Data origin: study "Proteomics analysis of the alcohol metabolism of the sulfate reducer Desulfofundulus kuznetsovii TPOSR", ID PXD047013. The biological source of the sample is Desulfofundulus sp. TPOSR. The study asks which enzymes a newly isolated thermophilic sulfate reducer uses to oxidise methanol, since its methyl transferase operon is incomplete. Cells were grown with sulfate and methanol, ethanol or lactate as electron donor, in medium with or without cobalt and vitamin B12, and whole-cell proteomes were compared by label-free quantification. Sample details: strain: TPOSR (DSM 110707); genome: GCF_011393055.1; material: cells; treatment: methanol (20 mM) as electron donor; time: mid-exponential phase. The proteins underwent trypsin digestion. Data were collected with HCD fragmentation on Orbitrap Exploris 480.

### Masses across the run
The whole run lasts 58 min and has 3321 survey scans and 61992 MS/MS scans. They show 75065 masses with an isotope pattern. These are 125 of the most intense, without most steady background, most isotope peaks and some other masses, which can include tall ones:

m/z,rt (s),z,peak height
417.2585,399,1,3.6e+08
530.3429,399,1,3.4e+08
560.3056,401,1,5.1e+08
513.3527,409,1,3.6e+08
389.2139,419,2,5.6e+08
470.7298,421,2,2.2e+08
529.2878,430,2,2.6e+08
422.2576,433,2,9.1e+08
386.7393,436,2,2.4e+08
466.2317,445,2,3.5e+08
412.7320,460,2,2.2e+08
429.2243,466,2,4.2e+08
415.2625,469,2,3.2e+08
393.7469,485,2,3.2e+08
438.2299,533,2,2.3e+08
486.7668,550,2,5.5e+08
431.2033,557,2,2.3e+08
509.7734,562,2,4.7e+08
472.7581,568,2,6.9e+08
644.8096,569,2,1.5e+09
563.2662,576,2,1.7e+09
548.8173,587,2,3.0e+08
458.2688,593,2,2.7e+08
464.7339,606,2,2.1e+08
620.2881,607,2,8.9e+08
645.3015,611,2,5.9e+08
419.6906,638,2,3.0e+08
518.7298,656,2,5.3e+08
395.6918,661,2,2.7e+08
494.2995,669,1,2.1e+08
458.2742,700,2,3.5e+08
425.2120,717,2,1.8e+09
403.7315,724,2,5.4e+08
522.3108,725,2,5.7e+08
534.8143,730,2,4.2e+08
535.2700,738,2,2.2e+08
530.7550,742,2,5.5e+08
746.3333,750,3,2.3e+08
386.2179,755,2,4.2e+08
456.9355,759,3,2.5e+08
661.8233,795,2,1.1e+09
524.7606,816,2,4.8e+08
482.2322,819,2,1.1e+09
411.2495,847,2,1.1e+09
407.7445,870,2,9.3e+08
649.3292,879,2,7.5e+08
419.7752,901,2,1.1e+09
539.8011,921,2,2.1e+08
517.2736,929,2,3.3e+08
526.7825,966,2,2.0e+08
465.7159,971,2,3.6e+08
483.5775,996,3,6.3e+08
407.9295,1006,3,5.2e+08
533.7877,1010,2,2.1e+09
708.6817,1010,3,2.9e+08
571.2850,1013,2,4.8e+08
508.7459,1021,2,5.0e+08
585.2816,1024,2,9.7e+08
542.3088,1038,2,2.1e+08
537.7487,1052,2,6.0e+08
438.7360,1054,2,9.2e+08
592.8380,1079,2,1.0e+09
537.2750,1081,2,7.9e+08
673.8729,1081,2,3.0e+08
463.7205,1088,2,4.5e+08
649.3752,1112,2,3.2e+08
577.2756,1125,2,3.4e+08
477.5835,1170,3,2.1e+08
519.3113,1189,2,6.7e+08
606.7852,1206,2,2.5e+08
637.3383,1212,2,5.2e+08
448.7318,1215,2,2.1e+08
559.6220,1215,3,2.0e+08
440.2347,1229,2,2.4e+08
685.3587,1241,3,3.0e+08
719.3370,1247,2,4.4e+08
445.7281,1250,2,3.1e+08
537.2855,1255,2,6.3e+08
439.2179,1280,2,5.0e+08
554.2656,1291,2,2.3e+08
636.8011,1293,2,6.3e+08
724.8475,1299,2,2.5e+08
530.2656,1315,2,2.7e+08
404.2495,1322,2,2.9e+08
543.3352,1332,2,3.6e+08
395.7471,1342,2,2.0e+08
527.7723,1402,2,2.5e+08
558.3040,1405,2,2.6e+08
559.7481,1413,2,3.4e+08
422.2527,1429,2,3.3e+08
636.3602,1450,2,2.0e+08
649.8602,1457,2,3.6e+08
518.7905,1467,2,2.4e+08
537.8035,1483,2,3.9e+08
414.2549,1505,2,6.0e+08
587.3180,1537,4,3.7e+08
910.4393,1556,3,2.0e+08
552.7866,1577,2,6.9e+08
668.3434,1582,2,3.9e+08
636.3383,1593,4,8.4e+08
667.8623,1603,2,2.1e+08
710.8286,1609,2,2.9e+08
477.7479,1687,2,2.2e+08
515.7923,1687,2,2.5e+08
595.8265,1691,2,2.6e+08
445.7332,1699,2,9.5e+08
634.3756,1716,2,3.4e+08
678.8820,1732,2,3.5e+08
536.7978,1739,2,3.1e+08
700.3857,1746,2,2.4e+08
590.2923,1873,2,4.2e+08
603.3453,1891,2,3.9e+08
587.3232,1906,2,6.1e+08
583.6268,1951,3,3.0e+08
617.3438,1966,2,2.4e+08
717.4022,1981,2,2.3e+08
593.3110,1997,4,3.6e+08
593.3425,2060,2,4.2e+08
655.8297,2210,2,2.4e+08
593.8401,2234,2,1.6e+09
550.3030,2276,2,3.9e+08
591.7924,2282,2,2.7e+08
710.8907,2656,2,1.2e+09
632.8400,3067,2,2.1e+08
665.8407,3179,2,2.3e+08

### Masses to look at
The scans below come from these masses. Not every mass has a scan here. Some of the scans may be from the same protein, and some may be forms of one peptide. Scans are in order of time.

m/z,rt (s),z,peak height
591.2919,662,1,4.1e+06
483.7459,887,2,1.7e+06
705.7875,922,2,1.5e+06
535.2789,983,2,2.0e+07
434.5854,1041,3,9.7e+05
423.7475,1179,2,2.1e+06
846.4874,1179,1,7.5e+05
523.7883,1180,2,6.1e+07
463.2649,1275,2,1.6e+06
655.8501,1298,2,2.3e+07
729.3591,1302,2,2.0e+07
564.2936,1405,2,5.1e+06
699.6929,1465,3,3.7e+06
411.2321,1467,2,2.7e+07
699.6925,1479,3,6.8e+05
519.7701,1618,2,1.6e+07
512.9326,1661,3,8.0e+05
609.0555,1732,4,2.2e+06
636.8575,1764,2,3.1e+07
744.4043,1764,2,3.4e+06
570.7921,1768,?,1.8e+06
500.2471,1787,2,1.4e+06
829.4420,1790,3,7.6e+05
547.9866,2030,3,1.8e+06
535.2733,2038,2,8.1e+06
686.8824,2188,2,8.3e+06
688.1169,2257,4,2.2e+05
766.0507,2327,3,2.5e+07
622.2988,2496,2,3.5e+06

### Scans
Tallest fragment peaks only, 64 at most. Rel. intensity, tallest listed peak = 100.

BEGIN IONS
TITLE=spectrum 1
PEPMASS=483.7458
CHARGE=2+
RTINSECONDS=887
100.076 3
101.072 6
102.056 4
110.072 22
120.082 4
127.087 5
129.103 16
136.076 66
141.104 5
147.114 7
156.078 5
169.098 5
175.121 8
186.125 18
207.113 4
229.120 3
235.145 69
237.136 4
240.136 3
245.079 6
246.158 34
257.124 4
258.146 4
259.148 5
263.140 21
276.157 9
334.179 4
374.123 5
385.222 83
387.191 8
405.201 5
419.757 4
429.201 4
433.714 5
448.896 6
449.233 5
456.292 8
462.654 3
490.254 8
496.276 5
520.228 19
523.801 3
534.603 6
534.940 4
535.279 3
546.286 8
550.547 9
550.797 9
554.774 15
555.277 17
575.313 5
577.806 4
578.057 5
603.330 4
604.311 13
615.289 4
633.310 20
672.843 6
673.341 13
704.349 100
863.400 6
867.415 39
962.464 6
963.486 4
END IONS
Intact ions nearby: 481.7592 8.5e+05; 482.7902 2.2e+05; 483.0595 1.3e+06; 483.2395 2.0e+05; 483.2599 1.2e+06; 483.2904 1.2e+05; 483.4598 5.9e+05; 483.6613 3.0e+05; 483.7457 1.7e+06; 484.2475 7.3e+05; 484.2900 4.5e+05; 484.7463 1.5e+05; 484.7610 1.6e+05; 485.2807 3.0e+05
Putative peptide: VYAIDEEK
Conf.: 99%
Marked peaks: 147.114 y1, 276.157 y2, 405.201 y3, 520.228 y4, 633.310 y5, 704.349 y6, 867.415 y7, 263.140 b2, 334.179 b3, 129.103 y1-H2O, 258.146 y2-H2O, 387.191 y3-H2O, 235.145 a2, 229.120 internal ID, 245.079 internal DE, 374.123 internal DEE, 429.201 internal AIDE, 102.056 imm(E), 136.076 imm(Y)

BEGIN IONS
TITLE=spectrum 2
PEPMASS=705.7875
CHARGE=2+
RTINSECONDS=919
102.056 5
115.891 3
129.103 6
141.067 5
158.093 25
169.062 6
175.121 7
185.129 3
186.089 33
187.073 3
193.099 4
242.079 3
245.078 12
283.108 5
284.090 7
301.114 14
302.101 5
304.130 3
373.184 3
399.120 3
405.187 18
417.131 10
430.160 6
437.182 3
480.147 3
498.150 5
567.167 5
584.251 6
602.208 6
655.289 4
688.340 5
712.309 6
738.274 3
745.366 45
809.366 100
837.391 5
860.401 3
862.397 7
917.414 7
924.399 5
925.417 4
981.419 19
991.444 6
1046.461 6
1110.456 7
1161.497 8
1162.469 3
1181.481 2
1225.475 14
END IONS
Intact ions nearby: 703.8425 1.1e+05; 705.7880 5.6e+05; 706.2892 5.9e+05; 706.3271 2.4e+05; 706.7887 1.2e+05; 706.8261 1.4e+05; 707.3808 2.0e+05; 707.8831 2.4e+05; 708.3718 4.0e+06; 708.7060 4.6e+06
Putative peptide: NADEGDPGAFM(ox)DR
Conf.: 99%
Marked peaks: 175.121 y1, 437.182 y3, 584.251 y4, 655.289 y5, 712.309 y6, 809.366 y7, 405.187 y7 2+, 924.399 y8, 981.419 y9, 1110.456 y10, 1225.475 y11, 186.089 b2, 301.114 b3, 430.160 b4, 602.208 b6, 373.184 y3-CH4SO, 745.366 y7-CH4SO, 917.414 y9-CH4SO, 1046.461 y10-CH4SO, 169.062 b2-NH3, 283.108 b3-H2O, 284.090 b3-NH3, 738.274 b8-H2O, 158.093 a2, 187.073 internal AD, 245.078 internal DE, 302.101 internal DEG, 417.131 internal DEGD, 102.056 imm(E)

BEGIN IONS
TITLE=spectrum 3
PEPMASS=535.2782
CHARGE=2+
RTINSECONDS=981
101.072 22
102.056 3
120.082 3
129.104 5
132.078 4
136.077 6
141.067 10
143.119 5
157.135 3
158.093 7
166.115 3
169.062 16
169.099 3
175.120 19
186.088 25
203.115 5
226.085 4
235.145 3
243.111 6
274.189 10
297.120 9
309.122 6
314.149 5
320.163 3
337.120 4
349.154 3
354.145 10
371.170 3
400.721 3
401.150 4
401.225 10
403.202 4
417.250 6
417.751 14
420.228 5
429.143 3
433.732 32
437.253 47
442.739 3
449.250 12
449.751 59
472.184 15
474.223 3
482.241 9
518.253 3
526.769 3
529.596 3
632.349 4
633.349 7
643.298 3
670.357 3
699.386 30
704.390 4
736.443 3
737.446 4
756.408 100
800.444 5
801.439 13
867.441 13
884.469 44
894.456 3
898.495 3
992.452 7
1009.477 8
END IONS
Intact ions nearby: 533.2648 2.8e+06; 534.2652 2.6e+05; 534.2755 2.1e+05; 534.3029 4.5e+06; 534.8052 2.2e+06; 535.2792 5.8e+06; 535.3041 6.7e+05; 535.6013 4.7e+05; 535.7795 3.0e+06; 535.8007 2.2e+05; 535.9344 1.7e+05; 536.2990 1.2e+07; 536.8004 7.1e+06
Putative peptide: ANQGYVYVR
Conf.: 99%
Marked peaks: 175.120 y1, 274.189 y2, 437.253 y3, 699.386 y5, 756.408 y6, 884.469 y7, 442.739 y7 2+, 186.088 b2, 314.149 b3, 371.170 b4, 420.228 y3-NH3, 867.441 y7-NH3, 169.062 b2-NH3, 297.120 b3-NH3, 354.145 b4-NH3, 158.093 a2, 526.769 precursor-NH3 2+, 243.111 internal NQ, 320.163 internal GYV, 349.154 internal QGY, 101.072 imm(Q), 136.077 imm(Y)

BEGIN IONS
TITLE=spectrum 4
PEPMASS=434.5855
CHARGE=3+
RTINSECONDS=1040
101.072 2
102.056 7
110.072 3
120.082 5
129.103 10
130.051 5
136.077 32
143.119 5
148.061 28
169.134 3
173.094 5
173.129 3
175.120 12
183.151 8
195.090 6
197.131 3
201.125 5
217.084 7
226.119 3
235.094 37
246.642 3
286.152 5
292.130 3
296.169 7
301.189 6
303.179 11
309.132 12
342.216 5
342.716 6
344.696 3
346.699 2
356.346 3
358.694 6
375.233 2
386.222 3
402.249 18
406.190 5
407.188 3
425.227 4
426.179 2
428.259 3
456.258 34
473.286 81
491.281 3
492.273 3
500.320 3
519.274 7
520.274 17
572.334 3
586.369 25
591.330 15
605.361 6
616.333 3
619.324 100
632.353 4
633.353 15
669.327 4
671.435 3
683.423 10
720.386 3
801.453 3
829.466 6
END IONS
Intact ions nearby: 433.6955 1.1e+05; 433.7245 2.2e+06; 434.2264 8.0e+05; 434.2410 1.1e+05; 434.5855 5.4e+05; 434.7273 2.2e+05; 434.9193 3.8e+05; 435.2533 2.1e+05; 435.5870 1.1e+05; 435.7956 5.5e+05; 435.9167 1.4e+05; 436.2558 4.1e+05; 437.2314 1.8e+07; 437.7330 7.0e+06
Putative peptide: VRAEYPLAVQR
Conf.: 99%
Marked peaks: 175.120 y1, 303.179 y2, 402.249 y3, 473.286 y4, 586.369 y5, 683.423 y6, 342.216 y6 2+, 456.258 b4, 619.324 b5, 358.694 b6 2+, 829.466 b7, 286.152 y2-NH3, 120.082 b2-NH3 2+, 491.281 b9-H2O 2+, 591.330 a5, 101.072 imm(Q), 102.056 imm(E), 136.077 imm(Y)

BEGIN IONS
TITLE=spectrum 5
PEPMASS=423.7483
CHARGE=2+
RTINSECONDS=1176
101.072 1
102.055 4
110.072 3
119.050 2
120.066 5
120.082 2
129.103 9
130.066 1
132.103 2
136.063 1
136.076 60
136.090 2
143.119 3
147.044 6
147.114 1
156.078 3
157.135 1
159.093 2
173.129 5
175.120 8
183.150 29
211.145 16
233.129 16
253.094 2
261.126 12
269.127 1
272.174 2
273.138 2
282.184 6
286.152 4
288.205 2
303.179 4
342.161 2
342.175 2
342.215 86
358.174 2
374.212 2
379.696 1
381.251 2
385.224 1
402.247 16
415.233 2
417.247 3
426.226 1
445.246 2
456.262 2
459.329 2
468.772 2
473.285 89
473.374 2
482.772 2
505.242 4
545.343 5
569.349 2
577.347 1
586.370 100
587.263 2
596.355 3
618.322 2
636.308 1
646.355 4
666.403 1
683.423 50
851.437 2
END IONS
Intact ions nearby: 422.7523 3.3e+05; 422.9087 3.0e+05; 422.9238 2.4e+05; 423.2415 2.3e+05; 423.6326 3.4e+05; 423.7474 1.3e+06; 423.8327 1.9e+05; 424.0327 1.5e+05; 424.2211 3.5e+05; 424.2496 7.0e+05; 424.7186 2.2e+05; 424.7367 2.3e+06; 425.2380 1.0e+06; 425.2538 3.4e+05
Compared with scan 4, this peptide measures about 455.25 Da lighter. Shared peaks include that scan's y1, y2, y3, y4, y5, y6 and y6 2+. Moved by the same mass: scan 4's b7 to 374.212 (b3 here).
Putative peptide: YPLAVQR
Conf.: 99%
Marked peaks: 175.120 y1, 303.179 y2, 402.247 y3, 473.285 y4, 586.370 y5, 683.423 y6, 342.215 y6 2+, 261.126 b2, 374.212 b3, 445.246 b4, 286.152 y2-NH3, 385.224 y3-NH3, 456.262 y4-NH3, 569.349 y5-NH3, 666.403 y6-NH3, 233.129 a2, 415.233 precursor-NH3 2+, 183.150 internal PL-CO, 211.145 internal PL, 282.184 internal PLA, 381.251 internal PLAV, 101.072 imm(Q), 136.076 imm(Y)

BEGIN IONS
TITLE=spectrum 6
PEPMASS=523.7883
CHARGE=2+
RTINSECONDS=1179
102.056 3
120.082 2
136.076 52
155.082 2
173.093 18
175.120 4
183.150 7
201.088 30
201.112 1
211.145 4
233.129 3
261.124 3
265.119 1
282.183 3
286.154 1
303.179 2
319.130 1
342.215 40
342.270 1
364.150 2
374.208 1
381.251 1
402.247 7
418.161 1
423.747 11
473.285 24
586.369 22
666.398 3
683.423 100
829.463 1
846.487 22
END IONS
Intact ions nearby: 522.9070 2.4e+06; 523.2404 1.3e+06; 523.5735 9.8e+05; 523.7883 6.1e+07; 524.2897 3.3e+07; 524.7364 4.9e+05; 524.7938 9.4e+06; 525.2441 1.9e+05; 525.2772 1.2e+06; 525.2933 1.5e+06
Compared with scan 5, the neutral mass is about 200.08 Da heavier. The two peak together, so the shorter may have broken off the longer in the ion source. Shared peaks include that scan's y1, y2, y3, y4, y5, y6 and y6 2+.
Putative peptide: AEYPLAVQR
Conf.: 99%
Marked peaks: 175.120 y1, 303.179 y2, 402.247 y3, 473.285 y4, 586.369 y5, 683.423 y6, 342.215 y6 2+, 846.487 y7, 423.747 y7 2+, 201.088 b2, 364.150 b3, 286.154 y2-NH3, 666.398 y6-NH3, 829.463 y7-NH3, 173.093 a2, 183.150 internal PL-CO, 211.145 internal PL, 233.129 internal YP-CO, 261.124 internal YP, 282.183 internal PLA, 374.208 internal YPL, 381.251 internal PLAV, 102.056 imm(E), 136.076 imm(Y)

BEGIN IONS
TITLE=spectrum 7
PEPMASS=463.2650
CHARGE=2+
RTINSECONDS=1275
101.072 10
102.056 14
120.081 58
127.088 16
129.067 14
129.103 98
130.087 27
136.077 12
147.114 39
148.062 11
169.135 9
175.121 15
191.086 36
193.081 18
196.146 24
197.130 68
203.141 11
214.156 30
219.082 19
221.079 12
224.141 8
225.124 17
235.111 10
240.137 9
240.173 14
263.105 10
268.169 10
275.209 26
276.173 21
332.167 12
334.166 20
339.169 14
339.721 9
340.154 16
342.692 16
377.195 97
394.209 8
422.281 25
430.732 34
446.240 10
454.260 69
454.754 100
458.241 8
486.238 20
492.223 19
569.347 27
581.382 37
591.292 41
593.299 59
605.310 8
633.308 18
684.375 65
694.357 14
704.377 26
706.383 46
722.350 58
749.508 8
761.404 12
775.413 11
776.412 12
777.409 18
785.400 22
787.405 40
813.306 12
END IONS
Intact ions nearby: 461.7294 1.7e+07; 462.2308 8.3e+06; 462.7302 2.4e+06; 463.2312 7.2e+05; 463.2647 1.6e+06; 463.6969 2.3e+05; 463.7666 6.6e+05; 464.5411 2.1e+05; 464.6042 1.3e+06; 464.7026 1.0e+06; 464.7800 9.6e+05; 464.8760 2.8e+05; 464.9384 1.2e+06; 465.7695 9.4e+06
Putative peptide: QIDFFKK
Conf.: 99%
Marked peaks: 147.114 y1, 275.209 y2, 422.281 y3, 569.347 y4, 684.375 y5, 342.692 y5 2+, 129.103 y1-H2O, 130.087 y1-NH3, 224.141 b2-H2O, 225.124 b2-NH3, 339.169 b3-H2O, 340.154 b3-NH3, 486.238 b4-H2O, 633.308 b5-H2O, 761.404 b6-H2O, 101.072 a1, 214.156 a2, 454.260 precursor-H2O 2+, 454.754 precursor-NH3 2+, 120.081 imm(F)

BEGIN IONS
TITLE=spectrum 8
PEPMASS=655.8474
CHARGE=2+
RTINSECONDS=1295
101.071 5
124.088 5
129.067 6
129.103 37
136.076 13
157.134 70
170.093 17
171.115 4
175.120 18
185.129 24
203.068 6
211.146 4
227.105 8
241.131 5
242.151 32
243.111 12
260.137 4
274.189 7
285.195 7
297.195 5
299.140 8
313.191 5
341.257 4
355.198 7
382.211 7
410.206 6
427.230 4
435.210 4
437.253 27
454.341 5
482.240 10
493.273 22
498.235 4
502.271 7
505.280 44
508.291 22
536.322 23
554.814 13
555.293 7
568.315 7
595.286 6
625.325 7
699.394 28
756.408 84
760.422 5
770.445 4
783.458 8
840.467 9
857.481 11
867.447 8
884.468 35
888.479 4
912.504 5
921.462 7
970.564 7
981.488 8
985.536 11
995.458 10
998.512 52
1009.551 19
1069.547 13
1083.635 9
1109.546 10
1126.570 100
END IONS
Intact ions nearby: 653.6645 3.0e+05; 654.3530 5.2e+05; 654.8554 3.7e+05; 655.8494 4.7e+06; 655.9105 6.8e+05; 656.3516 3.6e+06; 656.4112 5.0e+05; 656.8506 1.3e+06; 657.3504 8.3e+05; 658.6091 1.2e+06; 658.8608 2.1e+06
Relative to scan 3, the neutral mass is about 241.14 Da heavier. Recurring here: scan 3's y1, y2, y3, y6 and y7. Moved by the same mass: that scan's b2 to 427.230 (b5 here), b3 to 555.293 (b6 here).
Putative peptide: AIGANQGYVYVR
Conf.: 99%
Marked peaks: 175.120 y1, 274.189 y2, 437.253 y3, 536.322 y4, 756.408 y6, 884.468 y7, 998.512 y8, 1069.547 y9, 1126.570 y10, 185.129 b2, 242.151 b3, 313.191 b4, 427.230 b5, 555.293 b6, 867.447 y7-NH3, 981.488 y8-NH3, 1109.546 y10-NH3, 410.206 b5-NH3, 595.286 b7-NH3, 157.134 a2, 285.195 a4, 129.067 internal GA, 171.115 internal IG, 243.111 internal NQ, 101.071 imm(Q), 136.076 imm(Y)

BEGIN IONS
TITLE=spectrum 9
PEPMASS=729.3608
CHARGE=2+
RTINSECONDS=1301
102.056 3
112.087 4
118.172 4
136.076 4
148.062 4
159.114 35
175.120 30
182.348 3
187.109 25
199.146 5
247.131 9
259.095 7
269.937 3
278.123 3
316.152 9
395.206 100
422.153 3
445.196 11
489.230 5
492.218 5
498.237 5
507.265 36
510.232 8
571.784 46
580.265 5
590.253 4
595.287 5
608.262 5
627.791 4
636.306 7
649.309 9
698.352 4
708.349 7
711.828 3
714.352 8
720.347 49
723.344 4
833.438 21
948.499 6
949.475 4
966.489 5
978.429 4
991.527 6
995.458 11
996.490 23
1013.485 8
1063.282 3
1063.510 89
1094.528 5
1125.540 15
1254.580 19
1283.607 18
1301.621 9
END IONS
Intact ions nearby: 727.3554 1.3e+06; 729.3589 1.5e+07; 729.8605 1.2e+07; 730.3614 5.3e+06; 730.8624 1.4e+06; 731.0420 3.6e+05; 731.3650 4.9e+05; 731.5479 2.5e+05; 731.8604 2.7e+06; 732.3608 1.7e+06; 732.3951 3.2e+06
Putative peptide: SVEEYIARDGYR
Conf.: 99%
Marked peaks: 175.120 y1, 395.206 y3, 510.232 y4, 507.265 y8 2+, 571.784 y9 2+, 636.306 y10 2+, 187.109 b2, 316.152 b3, 445.196 b4, 608.262 b5, 1063.510 b9, 1283.607 b11, 492.218 y4-H2O, 649.309 y5-NH3, 833.438 y7-NH3, 996.490 y8-NH3, 1125.540 y9-NH3, 1254.580 y10-NH3, 627.791 y10-NH3 2+, 590.253 b5-H2O, 159.114 a2, 580.265 a5, 720.347 precursor-H2O 2+, 259.095 internal EE, 102.056 imm(E), 112.087 imm(R-NH3), 136.076 imm(Y)

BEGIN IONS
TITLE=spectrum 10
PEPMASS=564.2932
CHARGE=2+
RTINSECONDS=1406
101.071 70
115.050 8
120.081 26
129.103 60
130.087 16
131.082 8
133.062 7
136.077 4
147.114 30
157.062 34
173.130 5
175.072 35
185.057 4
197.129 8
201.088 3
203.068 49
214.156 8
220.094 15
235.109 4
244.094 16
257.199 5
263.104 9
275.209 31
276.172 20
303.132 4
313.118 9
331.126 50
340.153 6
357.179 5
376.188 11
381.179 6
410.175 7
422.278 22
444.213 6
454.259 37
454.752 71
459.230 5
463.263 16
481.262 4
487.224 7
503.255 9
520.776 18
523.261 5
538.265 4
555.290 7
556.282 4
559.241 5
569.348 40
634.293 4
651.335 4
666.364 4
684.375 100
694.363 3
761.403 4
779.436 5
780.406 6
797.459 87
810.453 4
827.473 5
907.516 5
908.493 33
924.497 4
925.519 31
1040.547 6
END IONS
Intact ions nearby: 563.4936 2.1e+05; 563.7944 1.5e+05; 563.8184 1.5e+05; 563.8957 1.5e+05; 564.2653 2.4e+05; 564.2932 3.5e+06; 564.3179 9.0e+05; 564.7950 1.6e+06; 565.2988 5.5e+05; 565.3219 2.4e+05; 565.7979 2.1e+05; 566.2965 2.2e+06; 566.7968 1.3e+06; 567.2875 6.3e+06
Relative to scan 7, the neutral mass is about 202.06 Da heavier. Shared peaks include scan 7's y1, y2, y3, y4 and y5.
Putative peptide: SDQIDFFKK
Conf.: 99%
Marked peaks: 147.114 y1, 275.209 y2, 422.278 y3, 569.348 y4, 684.375 y5, 797.459 y6, 925.519 y7, 463.263 y7 2+, 1040.547 y8, 520.776 y8 2+, 203.068 b2, 331.126 b3, 444.213 b4, 559.241 b5, 129.103 y1-H2O, 130.087 y1-NH3, 257.199 y2-H2O, 666.364 y5-H2O, 907.516 y7-H2O, 908.493 y7-NH3, 454.259 y7-H2O 2+, 454.752 y7-NH3 2+, 185.057 b2-H2O, 313.118 b3-H2O, 175.072 a2, 303.132 a3, 555.290 precursor-H2O 2+, 235.109 internal DF-CO, 244.094 internal DQ, 263.104 internal DF, 276.172 internal FK, 357.179 internal DQI, 376.188 internal IDF, 410.175 internal DFF, 523.261 internal IDFF, 538.265 internal DFFK, 101.071 imm(Q), 120.081 imm(F)

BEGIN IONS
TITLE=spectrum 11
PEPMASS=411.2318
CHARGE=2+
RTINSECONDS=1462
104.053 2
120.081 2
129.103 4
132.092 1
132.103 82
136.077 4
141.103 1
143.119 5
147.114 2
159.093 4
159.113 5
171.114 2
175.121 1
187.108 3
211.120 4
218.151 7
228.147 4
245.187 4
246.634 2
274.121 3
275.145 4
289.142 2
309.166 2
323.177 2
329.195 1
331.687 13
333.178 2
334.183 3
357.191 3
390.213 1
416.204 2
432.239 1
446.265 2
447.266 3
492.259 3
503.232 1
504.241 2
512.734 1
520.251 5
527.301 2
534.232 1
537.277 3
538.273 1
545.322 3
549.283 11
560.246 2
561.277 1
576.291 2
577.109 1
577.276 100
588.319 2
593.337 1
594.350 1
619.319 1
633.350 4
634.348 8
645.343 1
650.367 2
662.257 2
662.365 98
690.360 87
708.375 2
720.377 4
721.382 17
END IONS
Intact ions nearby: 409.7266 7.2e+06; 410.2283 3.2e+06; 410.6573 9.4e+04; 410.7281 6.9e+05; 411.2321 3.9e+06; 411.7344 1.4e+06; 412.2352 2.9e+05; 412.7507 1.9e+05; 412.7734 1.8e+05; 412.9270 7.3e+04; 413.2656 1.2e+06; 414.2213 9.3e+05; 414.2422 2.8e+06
Putative peptide: AREYGLL
Conf.: 95%
Marked peaks: 132.103 y1, 245.187 y2, 228.147 b2, 357.191 b3, 520.251 b4, 577.276 b5, 289.142 b5 2+, 690.360 b6, 211.120 b2-NH3, 503.232 b4-NH3, 560.246 b5-NH3, 329.195 a3, 492.259 a4, 549.283 a5, 662.365 a6, 143.119 internal GL-CO, 171.114 internal GL, 136.077 imm(Y)

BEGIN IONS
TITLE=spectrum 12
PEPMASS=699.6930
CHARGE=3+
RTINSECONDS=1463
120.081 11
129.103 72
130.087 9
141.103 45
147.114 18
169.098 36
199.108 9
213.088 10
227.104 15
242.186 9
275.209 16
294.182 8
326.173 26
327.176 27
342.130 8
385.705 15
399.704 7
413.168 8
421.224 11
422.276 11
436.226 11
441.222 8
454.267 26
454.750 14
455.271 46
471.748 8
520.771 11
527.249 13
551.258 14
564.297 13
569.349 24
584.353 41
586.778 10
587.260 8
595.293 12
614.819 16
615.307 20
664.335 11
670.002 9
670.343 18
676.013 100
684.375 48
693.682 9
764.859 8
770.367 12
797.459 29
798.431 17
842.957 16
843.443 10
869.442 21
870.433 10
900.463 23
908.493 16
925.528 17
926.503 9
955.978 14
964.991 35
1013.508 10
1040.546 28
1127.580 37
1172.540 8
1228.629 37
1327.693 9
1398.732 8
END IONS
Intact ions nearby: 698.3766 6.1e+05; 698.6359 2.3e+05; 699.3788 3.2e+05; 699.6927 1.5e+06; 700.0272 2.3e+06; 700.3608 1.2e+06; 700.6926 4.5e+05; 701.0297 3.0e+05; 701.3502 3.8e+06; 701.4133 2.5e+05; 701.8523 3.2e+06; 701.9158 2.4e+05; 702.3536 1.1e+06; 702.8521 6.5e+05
Relative to scan 10, the neutral mass is about 969.49 Da heavier. The peaks in common include scan 10's y2, y3, y4, y5, y6, y7, y8 and y8 2+. Shifted by that mass: scan 10's b2 to 1172.540 (b12 here).
Putative peptide: APEDGKTAVTSDQIDFFKK
Conf.: 99%
Marked peaks: 147.114 y1, 275.209 y2, 422.276 y3, 569.349 y4, 684.375 y5, 797.459 y6, 925.528 y7, 1040.546 y8, 520.771 y8 2+, 1127.580 y9, 564.297 y9 2+, 1228.629 y10, 614.819 y10 2+, 1327.693 y11, 1398.732 y12, 842.957 y15 2+, 900.463 y16 2+, 964.991 y17 2+, 1013.508 y18 2+, 676.013 y18 3+, 169.098 b2, 413.168 b4, 770.367 b8, 869.442 b9, 1172.540 b12, 586.778 b12 2+, 764.859 b15 2+, 129.103 y1-H2O, 130.087 y1-NH3, 908.493 y7-NH3, 454.750 y7-NH3 2+, 955.978 y17-H2O 2+, 141.103 a2, 693.682 precursor-H2O 3+, 199.108 internal PE-CO, 227.104 internal PE, 342.130 internal PED, 527.249 internal PEDGK, 120.081 imm(F)

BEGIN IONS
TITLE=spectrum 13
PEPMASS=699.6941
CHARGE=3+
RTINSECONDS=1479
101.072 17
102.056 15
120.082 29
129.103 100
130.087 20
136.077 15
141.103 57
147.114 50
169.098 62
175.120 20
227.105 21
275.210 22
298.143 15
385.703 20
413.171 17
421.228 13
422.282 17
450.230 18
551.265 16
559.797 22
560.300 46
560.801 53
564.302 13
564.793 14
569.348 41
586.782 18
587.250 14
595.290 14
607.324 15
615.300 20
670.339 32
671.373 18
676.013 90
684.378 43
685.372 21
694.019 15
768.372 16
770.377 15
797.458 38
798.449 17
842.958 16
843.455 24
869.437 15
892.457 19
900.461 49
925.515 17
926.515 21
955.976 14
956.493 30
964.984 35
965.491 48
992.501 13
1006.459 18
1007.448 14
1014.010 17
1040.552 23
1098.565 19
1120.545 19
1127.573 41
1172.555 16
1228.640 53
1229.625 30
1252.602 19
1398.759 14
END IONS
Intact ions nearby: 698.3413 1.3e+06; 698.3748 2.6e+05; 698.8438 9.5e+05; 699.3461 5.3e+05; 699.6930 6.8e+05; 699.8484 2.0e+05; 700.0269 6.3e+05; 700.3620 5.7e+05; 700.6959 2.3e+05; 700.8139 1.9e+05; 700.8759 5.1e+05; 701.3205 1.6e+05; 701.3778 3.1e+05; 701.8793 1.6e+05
The same precursor as scan 12 and at about the same time. Shared peaks include scan 12's y9, y9 2+, y10, y12, y15 2+, y16 2+, y17 2+ and y18 3+.
Putative peptide: APEDGKTAVTSDQIDFFKK
Conf.: 99%
Marked peaks: 147.114 y1, 275.210 y2, 422.282 y3, 569.348 y4, 684.378 y5, 797.458 y6, 925.515 y7, 1040.552 y8, 1127.573 y9, 564.302 y9 2+, 1228.640 y10, 1398.759 y12, 842.958 y15 2+, 900.461 y16 2+, 964.984 y17 2+, 676.013 y18 3+, 169.098 b2, 298.143 b3, 413.171 b4, 770.377 b8, 869.437 b9, 1172.555 b12, 586.782 b12 2+, 129.103 y1-H2O, 130.087 y1-NH3, 955.976 y17-H2O 2+, 956.493 y17-NH3 2+, 141.103 a2, 694.019 precursor-NH3 3+, 227.105 internal PE, 101.072 imm(Q), 102.056 imm(E), 120.082 imm(F), 843.455 y15 2+ iso1, 965.491 y17 2+ iso1

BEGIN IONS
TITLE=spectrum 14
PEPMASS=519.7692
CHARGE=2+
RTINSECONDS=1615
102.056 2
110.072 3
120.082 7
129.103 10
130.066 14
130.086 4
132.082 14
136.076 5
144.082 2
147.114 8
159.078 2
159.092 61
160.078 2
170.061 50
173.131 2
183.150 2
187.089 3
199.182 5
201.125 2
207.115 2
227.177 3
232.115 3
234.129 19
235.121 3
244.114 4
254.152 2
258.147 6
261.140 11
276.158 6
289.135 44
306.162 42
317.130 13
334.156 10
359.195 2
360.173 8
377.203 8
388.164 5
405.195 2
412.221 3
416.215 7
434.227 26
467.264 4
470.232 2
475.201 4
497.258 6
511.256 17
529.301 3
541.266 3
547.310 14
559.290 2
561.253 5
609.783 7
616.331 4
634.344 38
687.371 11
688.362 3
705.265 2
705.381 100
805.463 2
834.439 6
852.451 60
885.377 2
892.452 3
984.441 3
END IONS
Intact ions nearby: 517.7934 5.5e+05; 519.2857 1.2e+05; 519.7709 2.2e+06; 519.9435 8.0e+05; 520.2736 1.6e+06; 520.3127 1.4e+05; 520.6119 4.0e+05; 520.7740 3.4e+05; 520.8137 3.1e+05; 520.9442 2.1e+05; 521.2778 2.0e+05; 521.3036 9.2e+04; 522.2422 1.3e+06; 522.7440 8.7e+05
Putative peptide: WFASIGTEK
Conf.: 99%
Marked peaks: 147.114 y1, 276.158 y2, 377.203 y3, 434.227 y4, 547.310 y5, 634.344 y6, 705.381 y7, 852.451 y8, 334.156 b2, 405.195 b3, 129.103 y1-H2O, 130.086 y1-NH3, 258.147 y2-H2O, 359.195 y3-H2O, 416.215 y4-H2O, 529.301 y5-H2O, 616.331 y6-H2O, 687.371 y7-H2O, 834.439 y8-H2O, 306.162 a2, 511.256 precursor-NH3 2+, 159.078 internal AS, 173.131 internal SI-CO, 201.125 internal SI, 102.056 imm(E), 120.082 imm(F), 159.092 imm(W)

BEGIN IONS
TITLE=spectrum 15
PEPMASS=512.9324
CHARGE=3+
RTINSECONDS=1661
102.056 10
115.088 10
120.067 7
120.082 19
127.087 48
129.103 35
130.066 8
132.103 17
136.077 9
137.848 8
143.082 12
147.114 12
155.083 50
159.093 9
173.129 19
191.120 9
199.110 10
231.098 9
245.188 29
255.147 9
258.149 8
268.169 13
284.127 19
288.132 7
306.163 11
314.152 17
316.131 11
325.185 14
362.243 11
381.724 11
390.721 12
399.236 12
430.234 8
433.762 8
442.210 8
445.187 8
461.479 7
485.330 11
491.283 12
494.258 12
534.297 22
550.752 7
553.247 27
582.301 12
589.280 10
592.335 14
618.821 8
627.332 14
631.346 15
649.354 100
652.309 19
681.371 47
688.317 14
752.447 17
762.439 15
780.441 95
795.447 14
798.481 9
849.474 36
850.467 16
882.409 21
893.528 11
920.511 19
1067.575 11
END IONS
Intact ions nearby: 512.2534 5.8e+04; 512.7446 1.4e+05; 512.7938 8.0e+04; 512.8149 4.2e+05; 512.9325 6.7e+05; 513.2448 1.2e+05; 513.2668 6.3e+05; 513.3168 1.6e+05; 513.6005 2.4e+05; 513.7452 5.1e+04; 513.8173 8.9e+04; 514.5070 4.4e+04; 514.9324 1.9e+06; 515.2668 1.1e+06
Putative peptide: GPEWFASIGTEKSK
Conf.: 99%
Marked peaks: 147.114 y1, 362.243 y3, 491.283 y4, 592.335 y5, 649.354 y6, 325.185 y6 2+, 762.439 y7, 381.724 y7 2+, 849.474 y8, 920.511 y9, 1067.575 y10, 534.297 y10 2+, 627.332 y11 2+, 155.083 b2, 284.127 b3, 688.317 b6, 129.103 y1-H2O, 631.346 y6-H2O, 618.821 y11-NH3 2+, 127.087 a2, 231.098 internal TE, 316.131 internal EW, 102.056 imm(E), 120.082 imm(F), 159.093 imm(W)

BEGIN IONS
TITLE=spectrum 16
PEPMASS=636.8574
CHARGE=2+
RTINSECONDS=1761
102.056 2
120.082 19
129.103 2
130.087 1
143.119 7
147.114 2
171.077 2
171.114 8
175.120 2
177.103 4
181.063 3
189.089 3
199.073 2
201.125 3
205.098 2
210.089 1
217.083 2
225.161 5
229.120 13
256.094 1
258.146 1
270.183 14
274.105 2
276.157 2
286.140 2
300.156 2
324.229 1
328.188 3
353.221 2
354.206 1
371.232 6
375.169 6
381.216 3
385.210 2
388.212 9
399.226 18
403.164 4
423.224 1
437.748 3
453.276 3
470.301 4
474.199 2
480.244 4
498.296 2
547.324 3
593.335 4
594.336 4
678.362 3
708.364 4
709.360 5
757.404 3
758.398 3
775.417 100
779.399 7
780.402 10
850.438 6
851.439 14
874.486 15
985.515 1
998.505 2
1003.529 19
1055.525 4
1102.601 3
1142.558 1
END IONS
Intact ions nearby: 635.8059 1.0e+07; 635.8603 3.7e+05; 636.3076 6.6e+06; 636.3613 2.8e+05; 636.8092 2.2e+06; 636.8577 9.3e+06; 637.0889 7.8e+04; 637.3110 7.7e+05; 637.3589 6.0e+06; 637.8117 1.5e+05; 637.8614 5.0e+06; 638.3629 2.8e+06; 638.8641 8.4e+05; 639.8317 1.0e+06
Putative peptide: GLVEVPMGTTLR
Conf.: 99%
Marked peaks: 175.120 y1, 547.324 y5, 678.362 y6, 775.417 y7, 388.212 y7 2+, 874.486 y8, 437.748 y8 2+, 1003.529 y9, 1102.601 y10, 171.114 b2, 270.183 b3, 399.226 b4, 498.296 b5, 985.515 b10, 757.404 y7-H2O, 758.398 y7-NH3, 381.216 b4-H2O, 143.119 a2, 371.232 a4, 470.301 a5, 201.125 internal VE-CO, 229.120 internal VE, 328.188 internal VEV, 102.056 imm(E)

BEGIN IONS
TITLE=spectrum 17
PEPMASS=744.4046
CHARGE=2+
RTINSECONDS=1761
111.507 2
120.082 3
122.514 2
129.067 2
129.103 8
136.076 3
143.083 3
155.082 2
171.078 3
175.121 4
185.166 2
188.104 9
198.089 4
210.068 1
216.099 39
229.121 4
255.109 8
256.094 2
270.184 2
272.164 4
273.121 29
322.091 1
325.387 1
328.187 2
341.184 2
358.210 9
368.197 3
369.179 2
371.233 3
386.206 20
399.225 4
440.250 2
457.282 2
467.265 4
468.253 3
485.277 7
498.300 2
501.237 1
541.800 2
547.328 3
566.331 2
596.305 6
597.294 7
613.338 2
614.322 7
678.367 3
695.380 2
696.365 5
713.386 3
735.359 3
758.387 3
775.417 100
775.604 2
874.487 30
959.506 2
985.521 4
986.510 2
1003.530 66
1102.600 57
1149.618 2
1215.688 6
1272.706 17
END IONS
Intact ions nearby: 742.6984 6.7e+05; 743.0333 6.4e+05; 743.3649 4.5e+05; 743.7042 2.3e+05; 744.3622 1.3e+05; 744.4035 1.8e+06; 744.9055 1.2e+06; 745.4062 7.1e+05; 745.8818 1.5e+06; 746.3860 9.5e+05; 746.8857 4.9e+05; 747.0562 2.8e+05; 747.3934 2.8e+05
Compared with scan 16, this peptide measures about 215.09 Da heavier. The two peak together, so the shorter may have broken off the longer in the ion source. Shared peaks include scan 16's y1, y5, y6, y7, y8, y9 and y10. Shifted by that mass: that scan's b2 to 386.206 (b4 here), b3 to 485.277 (b5 here), b4 to 614.322 (b6 here), b5 to 713.386 (b7 here).
Putative peptide: NTGLVEVPMGTTLR
Conf.: 99%
Marked peaks: 175.121 y1, 547.328 y5, 678.367 y6, 775.417 y7, 874.487 y8, 1003.530 y9, 1102.600 y10, 1215.688 y11, 1272.706 y12, 216.099 b2, 273.121 b3, 386.206 b4, 485.277 b5, 614.322 b6, 713.386 b7, 758.387 y7-NH3, 985.521 y9-H2O, 986.510 y9-NH3, 198.089 b2-H2O, 255.109 b3-H2O, 256.094 b3-NH3, 368.197 b4-H2O, 369.179 b4-NH3, 467.265 b5-H2O, 468.253 b5-NH3, 596.305 b6-H2O, 597.294 b6-NH3, 695.380 b7-H2O, 696.365 b7-NH3, 188.104 a2, 358.210 a4, 457.282 a5, 229.121 internal VE, 270.184 internal GLV, 272.164 internal TGL, 328.187 internal VEV, 371.233 internal TGLV, 399.225 internal GLVE

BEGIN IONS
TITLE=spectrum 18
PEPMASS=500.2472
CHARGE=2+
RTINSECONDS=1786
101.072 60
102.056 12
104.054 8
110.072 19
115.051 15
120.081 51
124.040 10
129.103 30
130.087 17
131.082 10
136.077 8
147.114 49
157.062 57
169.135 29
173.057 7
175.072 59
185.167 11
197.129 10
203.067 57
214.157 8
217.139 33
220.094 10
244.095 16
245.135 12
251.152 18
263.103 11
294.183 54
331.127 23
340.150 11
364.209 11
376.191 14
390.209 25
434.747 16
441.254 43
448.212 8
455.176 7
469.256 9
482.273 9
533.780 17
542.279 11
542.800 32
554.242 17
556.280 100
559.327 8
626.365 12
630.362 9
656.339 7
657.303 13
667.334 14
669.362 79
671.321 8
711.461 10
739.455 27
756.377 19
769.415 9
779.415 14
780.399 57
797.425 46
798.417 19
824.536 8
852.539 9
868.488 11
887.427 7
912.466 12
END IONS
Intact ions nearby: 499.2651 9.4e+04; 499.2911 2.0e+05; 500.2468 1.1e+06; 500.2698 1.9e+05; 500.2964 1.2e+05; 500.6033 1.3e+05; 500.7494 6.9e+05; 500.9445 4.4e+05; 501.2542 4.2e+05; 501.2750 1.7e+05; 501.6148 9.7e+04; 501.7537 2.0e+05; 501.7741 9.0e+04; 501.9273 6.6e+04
Compared with scan 10, the neutral mass is about 128.09 Da lighter. Recurring here: that scan's b2, b3 and y1. Shifted by that mass: scan 10's y3 to 294.183 (y2 here), y4 to 441.254 (y3 here), y5 to 556.280 (y4 here), y6 to 669.362 (y5 here), y7 to 797.425 (y6 here).
Putative peptide: SDQIDFFK
Conf.: 99%
Marked peaks: 147.114 y1, 294.183 y2, 441.254 y3, 556.280 y4, 669.362 y5, 797.425 y6, 203.067 b2, 331.127 b3, 129.103 y1-H2O, 130.087 y1-NH3, 779.415 y6-H2O, 780.399 y6-NH3, 390.209 y6-H2O 2+, 448.212 y7-NH3 2+, 175.072 a2, 244.095 internal DQ, 263.103 internal DF, 376.191 internal IDF, 101.072 imm(Q), 120.081 imm(F)

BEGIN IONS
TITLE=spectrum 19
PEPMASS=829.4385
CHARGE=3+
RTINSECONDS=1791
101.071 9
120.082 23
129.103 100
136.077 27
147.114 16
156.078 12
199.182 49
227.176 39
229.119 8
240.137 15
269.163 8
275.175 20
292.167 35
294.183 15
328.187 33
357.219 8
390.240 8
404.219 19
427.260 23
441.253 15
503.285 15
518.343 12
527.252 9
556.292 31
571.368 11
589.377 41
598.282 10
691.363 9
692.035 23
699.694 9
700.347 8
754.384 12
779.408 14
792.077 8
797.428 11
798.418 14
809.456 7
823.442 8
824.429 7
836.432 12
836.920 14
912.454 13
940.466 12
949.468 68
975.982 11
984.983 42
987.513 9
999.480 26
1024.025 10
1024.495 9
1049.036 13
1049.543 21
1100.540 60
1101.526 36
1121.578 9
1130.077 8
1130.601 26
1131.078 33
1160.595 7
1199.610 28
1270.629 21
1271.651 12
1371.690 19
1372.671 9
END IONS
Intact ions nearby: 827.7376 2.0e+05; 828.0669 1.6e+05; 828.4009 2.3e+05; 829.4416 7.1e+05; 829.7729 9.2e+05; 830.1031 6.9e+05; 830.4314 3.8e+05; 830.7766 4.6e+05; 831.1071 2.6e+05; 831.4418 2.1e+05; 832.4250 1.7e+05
Relative to scan 18, this peptide measures about 1486.81 Da heavier. Shared peaks include scan 18's y1, y2, y3 and y6.
Putative peptide: LLYKAPEDGKTAVTSDQIDFFK
Conf.: 99%
Marked peaks: 147.114 y1, 294.183 y2, 441.253 y3, 797.428 y6, 912.454 y7, 999.480 y8, 1100.540 y9, 1199.610 y10, 1270.629 y11, 1371.690 y12, 949.468 y17 2+, 984.983 y18 2+, 1049.036 y19 2+, 699.694 y19 3+, 227.176 b2, 390.240 b3, 518.343 b4, 589.377 b5, 987.513 b9, 129.103 y1-H2O, 779.408 y6-H2O, 940.466 y17-H2O 2+, 975.982 y18-H2O 2+, 1121.578 y20-H2O 2+, 571.368 b5-H2O, 836.432 b16-H2O 2+, 836.920 b16-NH3 2+, 199.182 a2, 823.442 precursor-H2O 3+, 229.119 internal ID, 292.167 internal YK, 527.252 internal PEDGK, 101.071 imm(Q), 120.082 imm(F), 136.077 imm(Y), 1049.543 y19 2+ iso1

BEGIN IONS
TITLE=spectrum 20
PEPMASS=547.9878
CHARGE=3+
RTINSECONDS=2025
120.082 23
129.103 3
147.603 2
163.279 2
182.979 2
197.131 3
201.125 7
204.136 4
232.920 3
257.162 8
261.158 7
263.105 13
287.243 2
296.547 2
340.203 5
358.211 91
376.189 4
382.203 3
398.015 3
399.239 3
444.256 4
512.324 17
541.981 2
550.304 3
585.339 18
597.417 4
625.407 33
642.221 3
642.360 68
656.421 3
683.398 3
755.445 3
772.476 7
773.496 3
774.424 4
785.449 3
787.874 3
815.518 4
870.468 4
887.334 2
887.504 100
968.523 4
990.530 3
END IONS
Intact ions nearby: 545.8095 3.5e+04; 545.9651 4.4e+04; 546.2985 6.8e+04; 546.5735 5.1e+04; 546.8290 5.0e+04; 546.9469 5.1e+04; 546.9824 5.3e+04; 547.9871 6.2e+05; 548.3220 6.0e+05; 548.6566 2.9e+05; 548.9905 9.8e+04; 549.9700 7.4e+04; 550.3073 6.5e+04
Putative peptide: LREIIFDIGGGIPGGK
Conf.: 99%
Marked peaks: 204.136 y2, 261.158 y3, 358.211 y4, 585.339 y7, 642.360 y8, 755.445 y9, 870.468 y10, 399.239 b3, 512.324 b4, 625.407 b5, 772.476 b6, 887.504 b7, 444.256 b7 2+, 129.103 y1-H2O, 340.203 y4-H2O, 541.981 precursor-H2O 3+, 263.105 internal FD, 376.189 internal IFD, 120.082 imm(F)

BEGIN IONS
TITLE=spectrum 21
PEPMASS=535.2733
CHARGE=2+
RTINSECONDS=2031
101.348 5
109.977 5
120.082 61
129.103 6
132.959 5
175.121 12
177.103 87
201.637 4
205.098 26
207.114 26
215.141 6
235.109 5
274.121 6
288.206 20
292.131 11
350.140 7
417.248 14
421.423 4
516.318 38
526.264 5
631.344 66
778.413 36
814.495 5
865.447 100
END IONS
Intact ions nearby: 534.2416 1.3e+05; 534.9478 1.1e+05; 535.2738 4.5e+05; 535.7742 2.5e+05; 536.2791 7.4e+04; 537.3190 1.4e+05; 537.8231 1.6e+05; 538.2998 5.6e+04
Putative peptide: GFSFDVEIR
Conf.: 99%
Marked peaks: 175.121 y1, 288.206 y2, 417.248 y3, 516.318 y4, 631.344 y5, 778.413 y6, 865.447 y7, 205.098 b2, 292.131 b3, 274.121 b3-H2O, 177.103 a2, 526.264 precursor-H2O 2+, 207.114 internal FS-CO, 235.109 internal FS, 350.140 internal SFD, 120.082 imm(F)

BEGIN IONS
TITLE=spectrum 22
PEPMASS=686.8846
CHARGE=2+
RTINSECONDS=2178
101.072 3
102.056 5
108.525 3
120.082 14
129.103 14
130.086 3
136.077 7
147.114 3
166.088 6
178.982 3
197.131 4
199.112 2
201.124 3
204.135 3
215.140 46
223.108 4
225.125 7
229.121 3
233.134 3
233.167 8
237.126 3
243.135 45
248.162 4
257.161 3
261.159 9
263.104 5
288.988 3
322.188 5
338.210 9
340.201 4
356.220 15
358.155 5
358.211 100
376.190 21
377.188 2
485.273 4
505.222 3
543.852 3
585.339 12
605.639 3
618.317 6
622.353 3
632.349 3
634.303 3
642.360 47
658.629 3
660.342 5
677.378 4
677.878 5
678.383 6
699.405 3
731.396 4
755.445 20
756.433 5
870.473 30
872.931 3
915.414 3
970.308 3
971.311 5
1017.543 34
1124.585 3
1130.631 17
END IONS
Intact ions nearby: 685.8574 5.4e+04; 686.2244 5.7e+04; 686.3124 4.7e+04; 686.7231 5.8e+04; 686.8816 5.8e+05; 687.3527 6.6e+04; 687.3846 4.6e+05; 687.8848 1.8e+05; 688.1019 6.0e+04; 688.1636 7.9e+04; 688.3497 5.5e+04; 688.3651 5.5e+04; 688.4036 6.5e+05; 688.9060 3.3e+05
Against scan 20, the neutral mass is about 269.19 Da lighter. Recurring here: that scan's y2, y3, y4, y7, y8, y9 and y10. Shifted by that mass: that scan's b4 to 243.135 (b2 here), b5 to 356.220 (b3 here), b7 to 618.317 (b5 here).
Putative peptide: EIIFDIGGGIPGGK
Conf.: 99%
Marked peaks: 147.114 y1, 204.135 y2, 261.159 y3, 358.211 y4, 585.339 y7, 642.360 y8, 755.445 y9, 870.473 y10, 1017.543 y11, 1130.631 y12, 243.135 b2, 356.220 b3, 618.317 b5, 731.396 b6, 129.103 y1-H2O, 130.086 y1-NH3, 340.201 y4-H2O, 225.125 b2-H2O, 338.210 b3-H2O, 102.056 a1, 215.140 a2, 677.878 precursor-H2O 2+, 201.124 internal DI-CO, 229.121 internal DI, 263.104 internal FD, 376.190 internal IFD, 120.082 imm(F), 678.383 precursor-H2O 2+ iso1

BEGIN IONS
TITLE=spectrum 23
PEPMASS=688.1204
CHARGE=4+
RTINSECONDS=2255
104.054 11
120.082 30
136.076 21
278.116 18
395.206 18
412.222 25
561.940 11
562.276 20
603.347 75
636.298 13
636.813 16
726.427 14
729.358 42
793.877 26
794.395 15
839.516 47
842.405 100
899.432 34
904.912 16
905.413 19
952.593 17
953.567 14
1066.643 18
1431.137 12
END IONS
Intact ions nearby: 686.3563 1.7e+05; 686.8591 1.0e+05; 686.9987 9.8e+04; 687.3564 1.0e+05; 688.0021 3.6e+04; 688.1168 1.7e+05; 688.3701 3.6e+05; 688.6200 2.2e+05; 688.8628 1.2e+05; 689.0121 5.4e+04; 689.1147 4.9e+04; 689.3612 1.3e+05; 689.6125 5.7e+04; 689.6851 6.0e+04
Putative peptide: IALRNTGIINPESVEEYIARDGYR
Conf.: 90%
Marked peaks: 395.206 y3, 636.298 y10 2+, 729.358 y12 2+, 793.877 y13 2+, 842.405 y14 2+, 561.940 y14 3+, 899.432 y15 2+, 726.427 b7, 839.516 b8, 952.593 b9, 1066.643 b10, 136.076 imm(Y), 562.276 y14 3+ iso1

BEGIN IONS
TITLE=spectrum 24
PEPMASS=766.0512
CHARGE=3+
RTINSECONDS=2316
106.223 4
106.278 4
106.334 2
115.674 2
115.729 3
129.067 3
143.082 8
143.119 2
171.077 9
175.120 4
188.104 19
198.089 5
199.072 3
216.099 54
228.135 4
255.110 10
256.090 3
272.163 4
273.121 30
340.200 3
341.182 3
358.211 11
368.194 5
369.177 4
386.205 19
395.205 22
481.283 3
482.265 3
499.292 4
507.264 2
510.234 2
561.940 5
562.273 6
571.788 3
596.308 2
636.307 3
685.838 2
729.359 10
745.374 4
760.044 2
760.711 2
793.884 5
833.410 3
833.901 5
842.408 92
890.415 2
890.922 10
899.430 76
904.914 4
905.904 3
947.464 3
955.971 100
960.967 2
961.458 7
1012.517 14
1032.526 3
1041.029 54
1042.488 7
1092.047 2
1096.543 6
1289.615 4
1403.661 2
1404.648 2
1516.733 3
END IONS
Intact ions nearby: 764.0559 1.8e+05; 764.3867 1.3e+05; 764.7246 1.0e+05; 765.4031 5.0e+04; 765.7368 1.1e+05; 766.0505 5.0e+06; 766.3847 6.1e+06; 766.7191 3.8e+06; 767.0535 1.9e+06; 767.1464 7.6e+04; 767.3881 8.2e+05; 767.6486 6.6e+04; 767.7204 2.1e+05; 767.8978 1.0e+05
Compared with scan 23, this peptide measures about 453.32 Da lighter. The peaks in common include that scan's y3, y10 2+, y12 2+, y13 2+, y14 2+ and y15 2+. Moved by the same mass: that scan's b8 to 386.205 (b4 here).
Putative peptide: NTGIINPESVEEYIARDGYR
Conf.: 99%
Marked peaks: 175.120 y1, 395.205 y3, 510.234 y4, 507.264 y8 2+, 571.788 y9 2+, 636.307 y10 2+, 685.838 y11 2+, 729.359 y12 2+, 793.884 y13 2+, 842.408 y14 2+, 899.430 y15 2+, 955.971 y16 2+, 1012.517 y17 2+, 1041.029 y18 2+, 216.099 b2, 273.121 b3, 386.205 b4, 499.292 b5, 833.410 y14-H2O 2+, 833.901 y14-NH3 2+, 890.922 y15-NH3 2+, 947.464 y16-NH3 2+, 198.089 b2-H2O, 199.072 b2-NH3, 255.110 b3-H2O, 368.194 b4-H2O, 369.177 b4-NH3, 481.283 b5-H2O, 482.265 b5-NH3, 596.308 b6-NH3, 188.104 a2, 358.211 a4, 760.044 precursor-H2O 3+, 228.135 internal IN, 272.163 internal TGI

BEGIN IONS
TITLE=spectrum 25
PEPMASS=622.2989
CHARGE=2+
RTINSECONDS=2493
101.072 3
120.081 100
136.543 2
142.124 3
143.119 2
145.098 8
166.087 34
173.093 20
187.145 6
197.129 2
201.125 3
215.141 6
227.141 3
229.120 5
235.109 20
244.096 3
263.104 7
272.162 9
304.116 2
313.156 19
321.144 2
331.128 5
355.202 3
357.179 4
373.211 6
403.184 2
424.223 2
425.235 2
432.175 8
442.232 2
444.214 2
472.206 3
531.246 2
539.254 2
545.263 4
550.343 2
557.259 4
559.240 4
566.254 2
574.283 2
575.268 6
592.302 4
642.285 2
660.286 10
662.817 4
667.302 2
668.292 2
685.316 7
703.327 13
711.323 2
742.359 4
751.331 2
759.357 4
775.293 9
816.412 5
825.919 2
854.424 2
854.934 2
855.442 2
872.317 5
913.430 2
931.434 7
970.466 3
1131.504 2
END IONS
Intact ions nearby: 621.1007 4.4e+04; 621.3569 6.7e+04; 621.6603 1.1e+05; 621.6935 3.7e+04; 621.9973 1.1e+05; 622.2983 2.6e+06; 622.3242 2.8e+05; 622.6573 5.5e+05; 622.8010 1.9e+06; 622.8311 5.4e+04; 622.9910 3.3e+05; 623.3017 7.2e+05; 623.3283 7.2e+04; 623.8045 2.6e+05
Putative peptide: TAVTSDQIDFF
Conf.: 99%
Marked peaks: 166.087 y1, 313.156 y2, 173.093 b2, 272.162 b3, 373.211 b4, 575.268 b6, 703.327 b7, 816.412 b8, 931.434 b9, 355.202 b4-H2O, 442.232 b5-H2O, 557.259 b6-H2O, 685.316 b7-H2O, 913.430 b9-H2O, 145.098 a2, 201.125 internal VT, 229.120 internal ID, 235.109 internal DF-CO, 244.096 internal DQ, 263.104 internal DF, 304.116 internal TSD, 331.128 internal SDQ, 357.179 internal DQI, 403.184 internal VTSD, 432.175 internal TSDQ, 444.214 internal SDQI, 472.206 internal DQID, 101.072 imm(Q), 120.081 imm(F)

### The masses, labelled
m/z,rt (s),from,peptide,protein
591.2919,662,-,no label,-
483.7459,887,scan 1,VYAIDEEK,NAD(P)-dependent iron-only hydrogenase diaphorase component flavoprotein (A0A1M6EML6)
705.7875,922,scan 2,NADEGDPGAFM(ox)DR,NAD(P)-dependent iron-only hydrogenase diaphorase component flavoprotein (A0A1M6EML6)
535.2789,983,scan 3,ANQGYVYVR,NAD(P)-dependent iron-only hydrogenase diaphorase component flavoprotein (A0A1M6EML6)
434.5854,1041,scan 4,VRAEYPLAVQR,NAD(P)-dependent iron-only hydrogenase diaphorase component flavoprotein (A0A1M6EML6)
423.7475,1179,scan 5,YPLAVQR,NAD(P)-dependent iron-only hydrogenase diaphorase component flavoprotein (A0A1M6EML6)
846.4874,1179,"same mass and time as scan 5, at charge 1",YPLAVQR,NAD(P)-dependent iron-only hydrogenase diaphorase component flavoprotein (A0A1M6EML6)
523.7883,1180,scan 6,AEYPLAVQR,NAD(P)-dependent iron-only hydrogenase diaphorase component flavoprotein (A0A1M6EML6)
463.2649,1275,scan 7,QIDFFKK,NAD(P)-dependent iron-only hydrogenase diaphorase component flavoprotein (A0A1M6EML6)
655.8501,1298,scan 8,AIGANQGYVYVR,NAD(P)-dependent iron-only hydrogenase diaphorase component flavoprotein (A0A1M6EML6)
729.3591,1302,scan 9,SVEEYIARDGYR,NAD(P)-dependent iron-only hydrogenase diaphorase component flavoprotein (A0A1M6EML6)
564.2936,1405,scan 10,SDQIDFFKK,NAD(P)-dependent iron-only hydrogenase diaphorase component flavoprotein (A0A1M6EML6)
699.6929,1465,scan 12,APEDGKTAVTSDQIDFFKK,NAD(P)-dependent iron-only hydrogenase diaphorase component flavoprotein (A0A1M6EML6)
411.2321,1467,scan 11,AREYGLL,NAD(P)-dependent iron-only hydrogenase diaphorase component flavoprotein (A0A1M6EML6)
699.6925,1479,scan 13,APEDGKTAVTSDQIDFFKK,NAD(P)-dependent iron-only hydrogenase diaphorase component flavoprotein (A0A1M6EML6)
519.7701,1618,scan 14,WFASIGTEK,NAD(P)-dependent iron-only hydrogenase diaphorase component flavoprotein (A0A1M6EML6)
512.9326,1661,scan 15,GPEWFASIGTEKSK,NAD(P)-dependent iron-only hydrogenase diaphorase component flavoprotein (A0A1M6EML6)
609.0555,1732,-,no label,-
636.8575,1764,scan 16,GLVEVPMGTTLR,NAD(P)-dependent iron-only hydrogenase diaphorase component flavoprotein (A0A1M6EML6)
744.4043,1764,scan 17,NTGLVEVPMGTTLR,NAD(P)-dependent iron-only hydrogenase diaphorase component flavoprotein (A0A1M6EML6)
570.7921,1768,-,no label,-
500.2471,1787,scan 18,SDQIDFFK,NAD(P)-dependent iron-only hydrogenase diaphorase component flavoprotein (A0A1M6EML6)
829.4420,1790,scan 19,LLYKAPEDGKTAVTSDQIDFFK,NAD(P)-dependent iron-only hydrogenase diaphorase component flavoprotein (A0A1M6EML6)
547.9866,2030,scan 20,LREIIFDIGGGIPGGK,NAD(P)-dependent iron-only hydrogenase diaphorase component flavoprotein (A0A1M6EML6)
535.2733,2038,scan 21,GFSFDVEIR,NAD(P)-dependent iron-only hydrogenase diaphorase component flavoprotein (A0A1M6EML6)
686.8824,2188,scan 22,EIIFDIGGGIPGGK,NAD(P)-dependent iron-only hydrogenase diaphorase component flavoprotein (A0A1M6EML6)
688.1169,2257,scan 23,IALRNTGIINPESVEEYIARDGYR,NAD(P)-dependent iron-only hydrogenase diaphorase component flavoprotein (A0A1M6EML6)
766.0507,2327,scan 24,NTGIINPESVEEYIARDGYR,NAD(P)-dependent iron-only hydrogenase diaphorase component flavoprotein (A0A1M6EML6)
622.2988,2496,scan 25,TAVTSDQIDFF,NAD(P)-dependent iron-only hydrogenase diaphorase component flavoprotein (A0A1M6EML6)

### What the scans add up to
- Scans 1, 2, 3, 4, 5, 6, 7, 8, 9, 10, 11, 12, 13, 14, 15, 16, 17, 18, 19, 20, 21, 22, 23, 24 and 25: 24 peptides of NAD(P)-dependent iron-only hydrogenase diaphorase component flavoprotein (SAMN02745219_01251, A0A1M6EML6, Desulfofundulus thermosubterraneus). These scans cover residues 92-114, 118-141, 194-206, 226-246, 254-260, 268-276, 336-349, 362-389 and 541-548 of its 597 residues.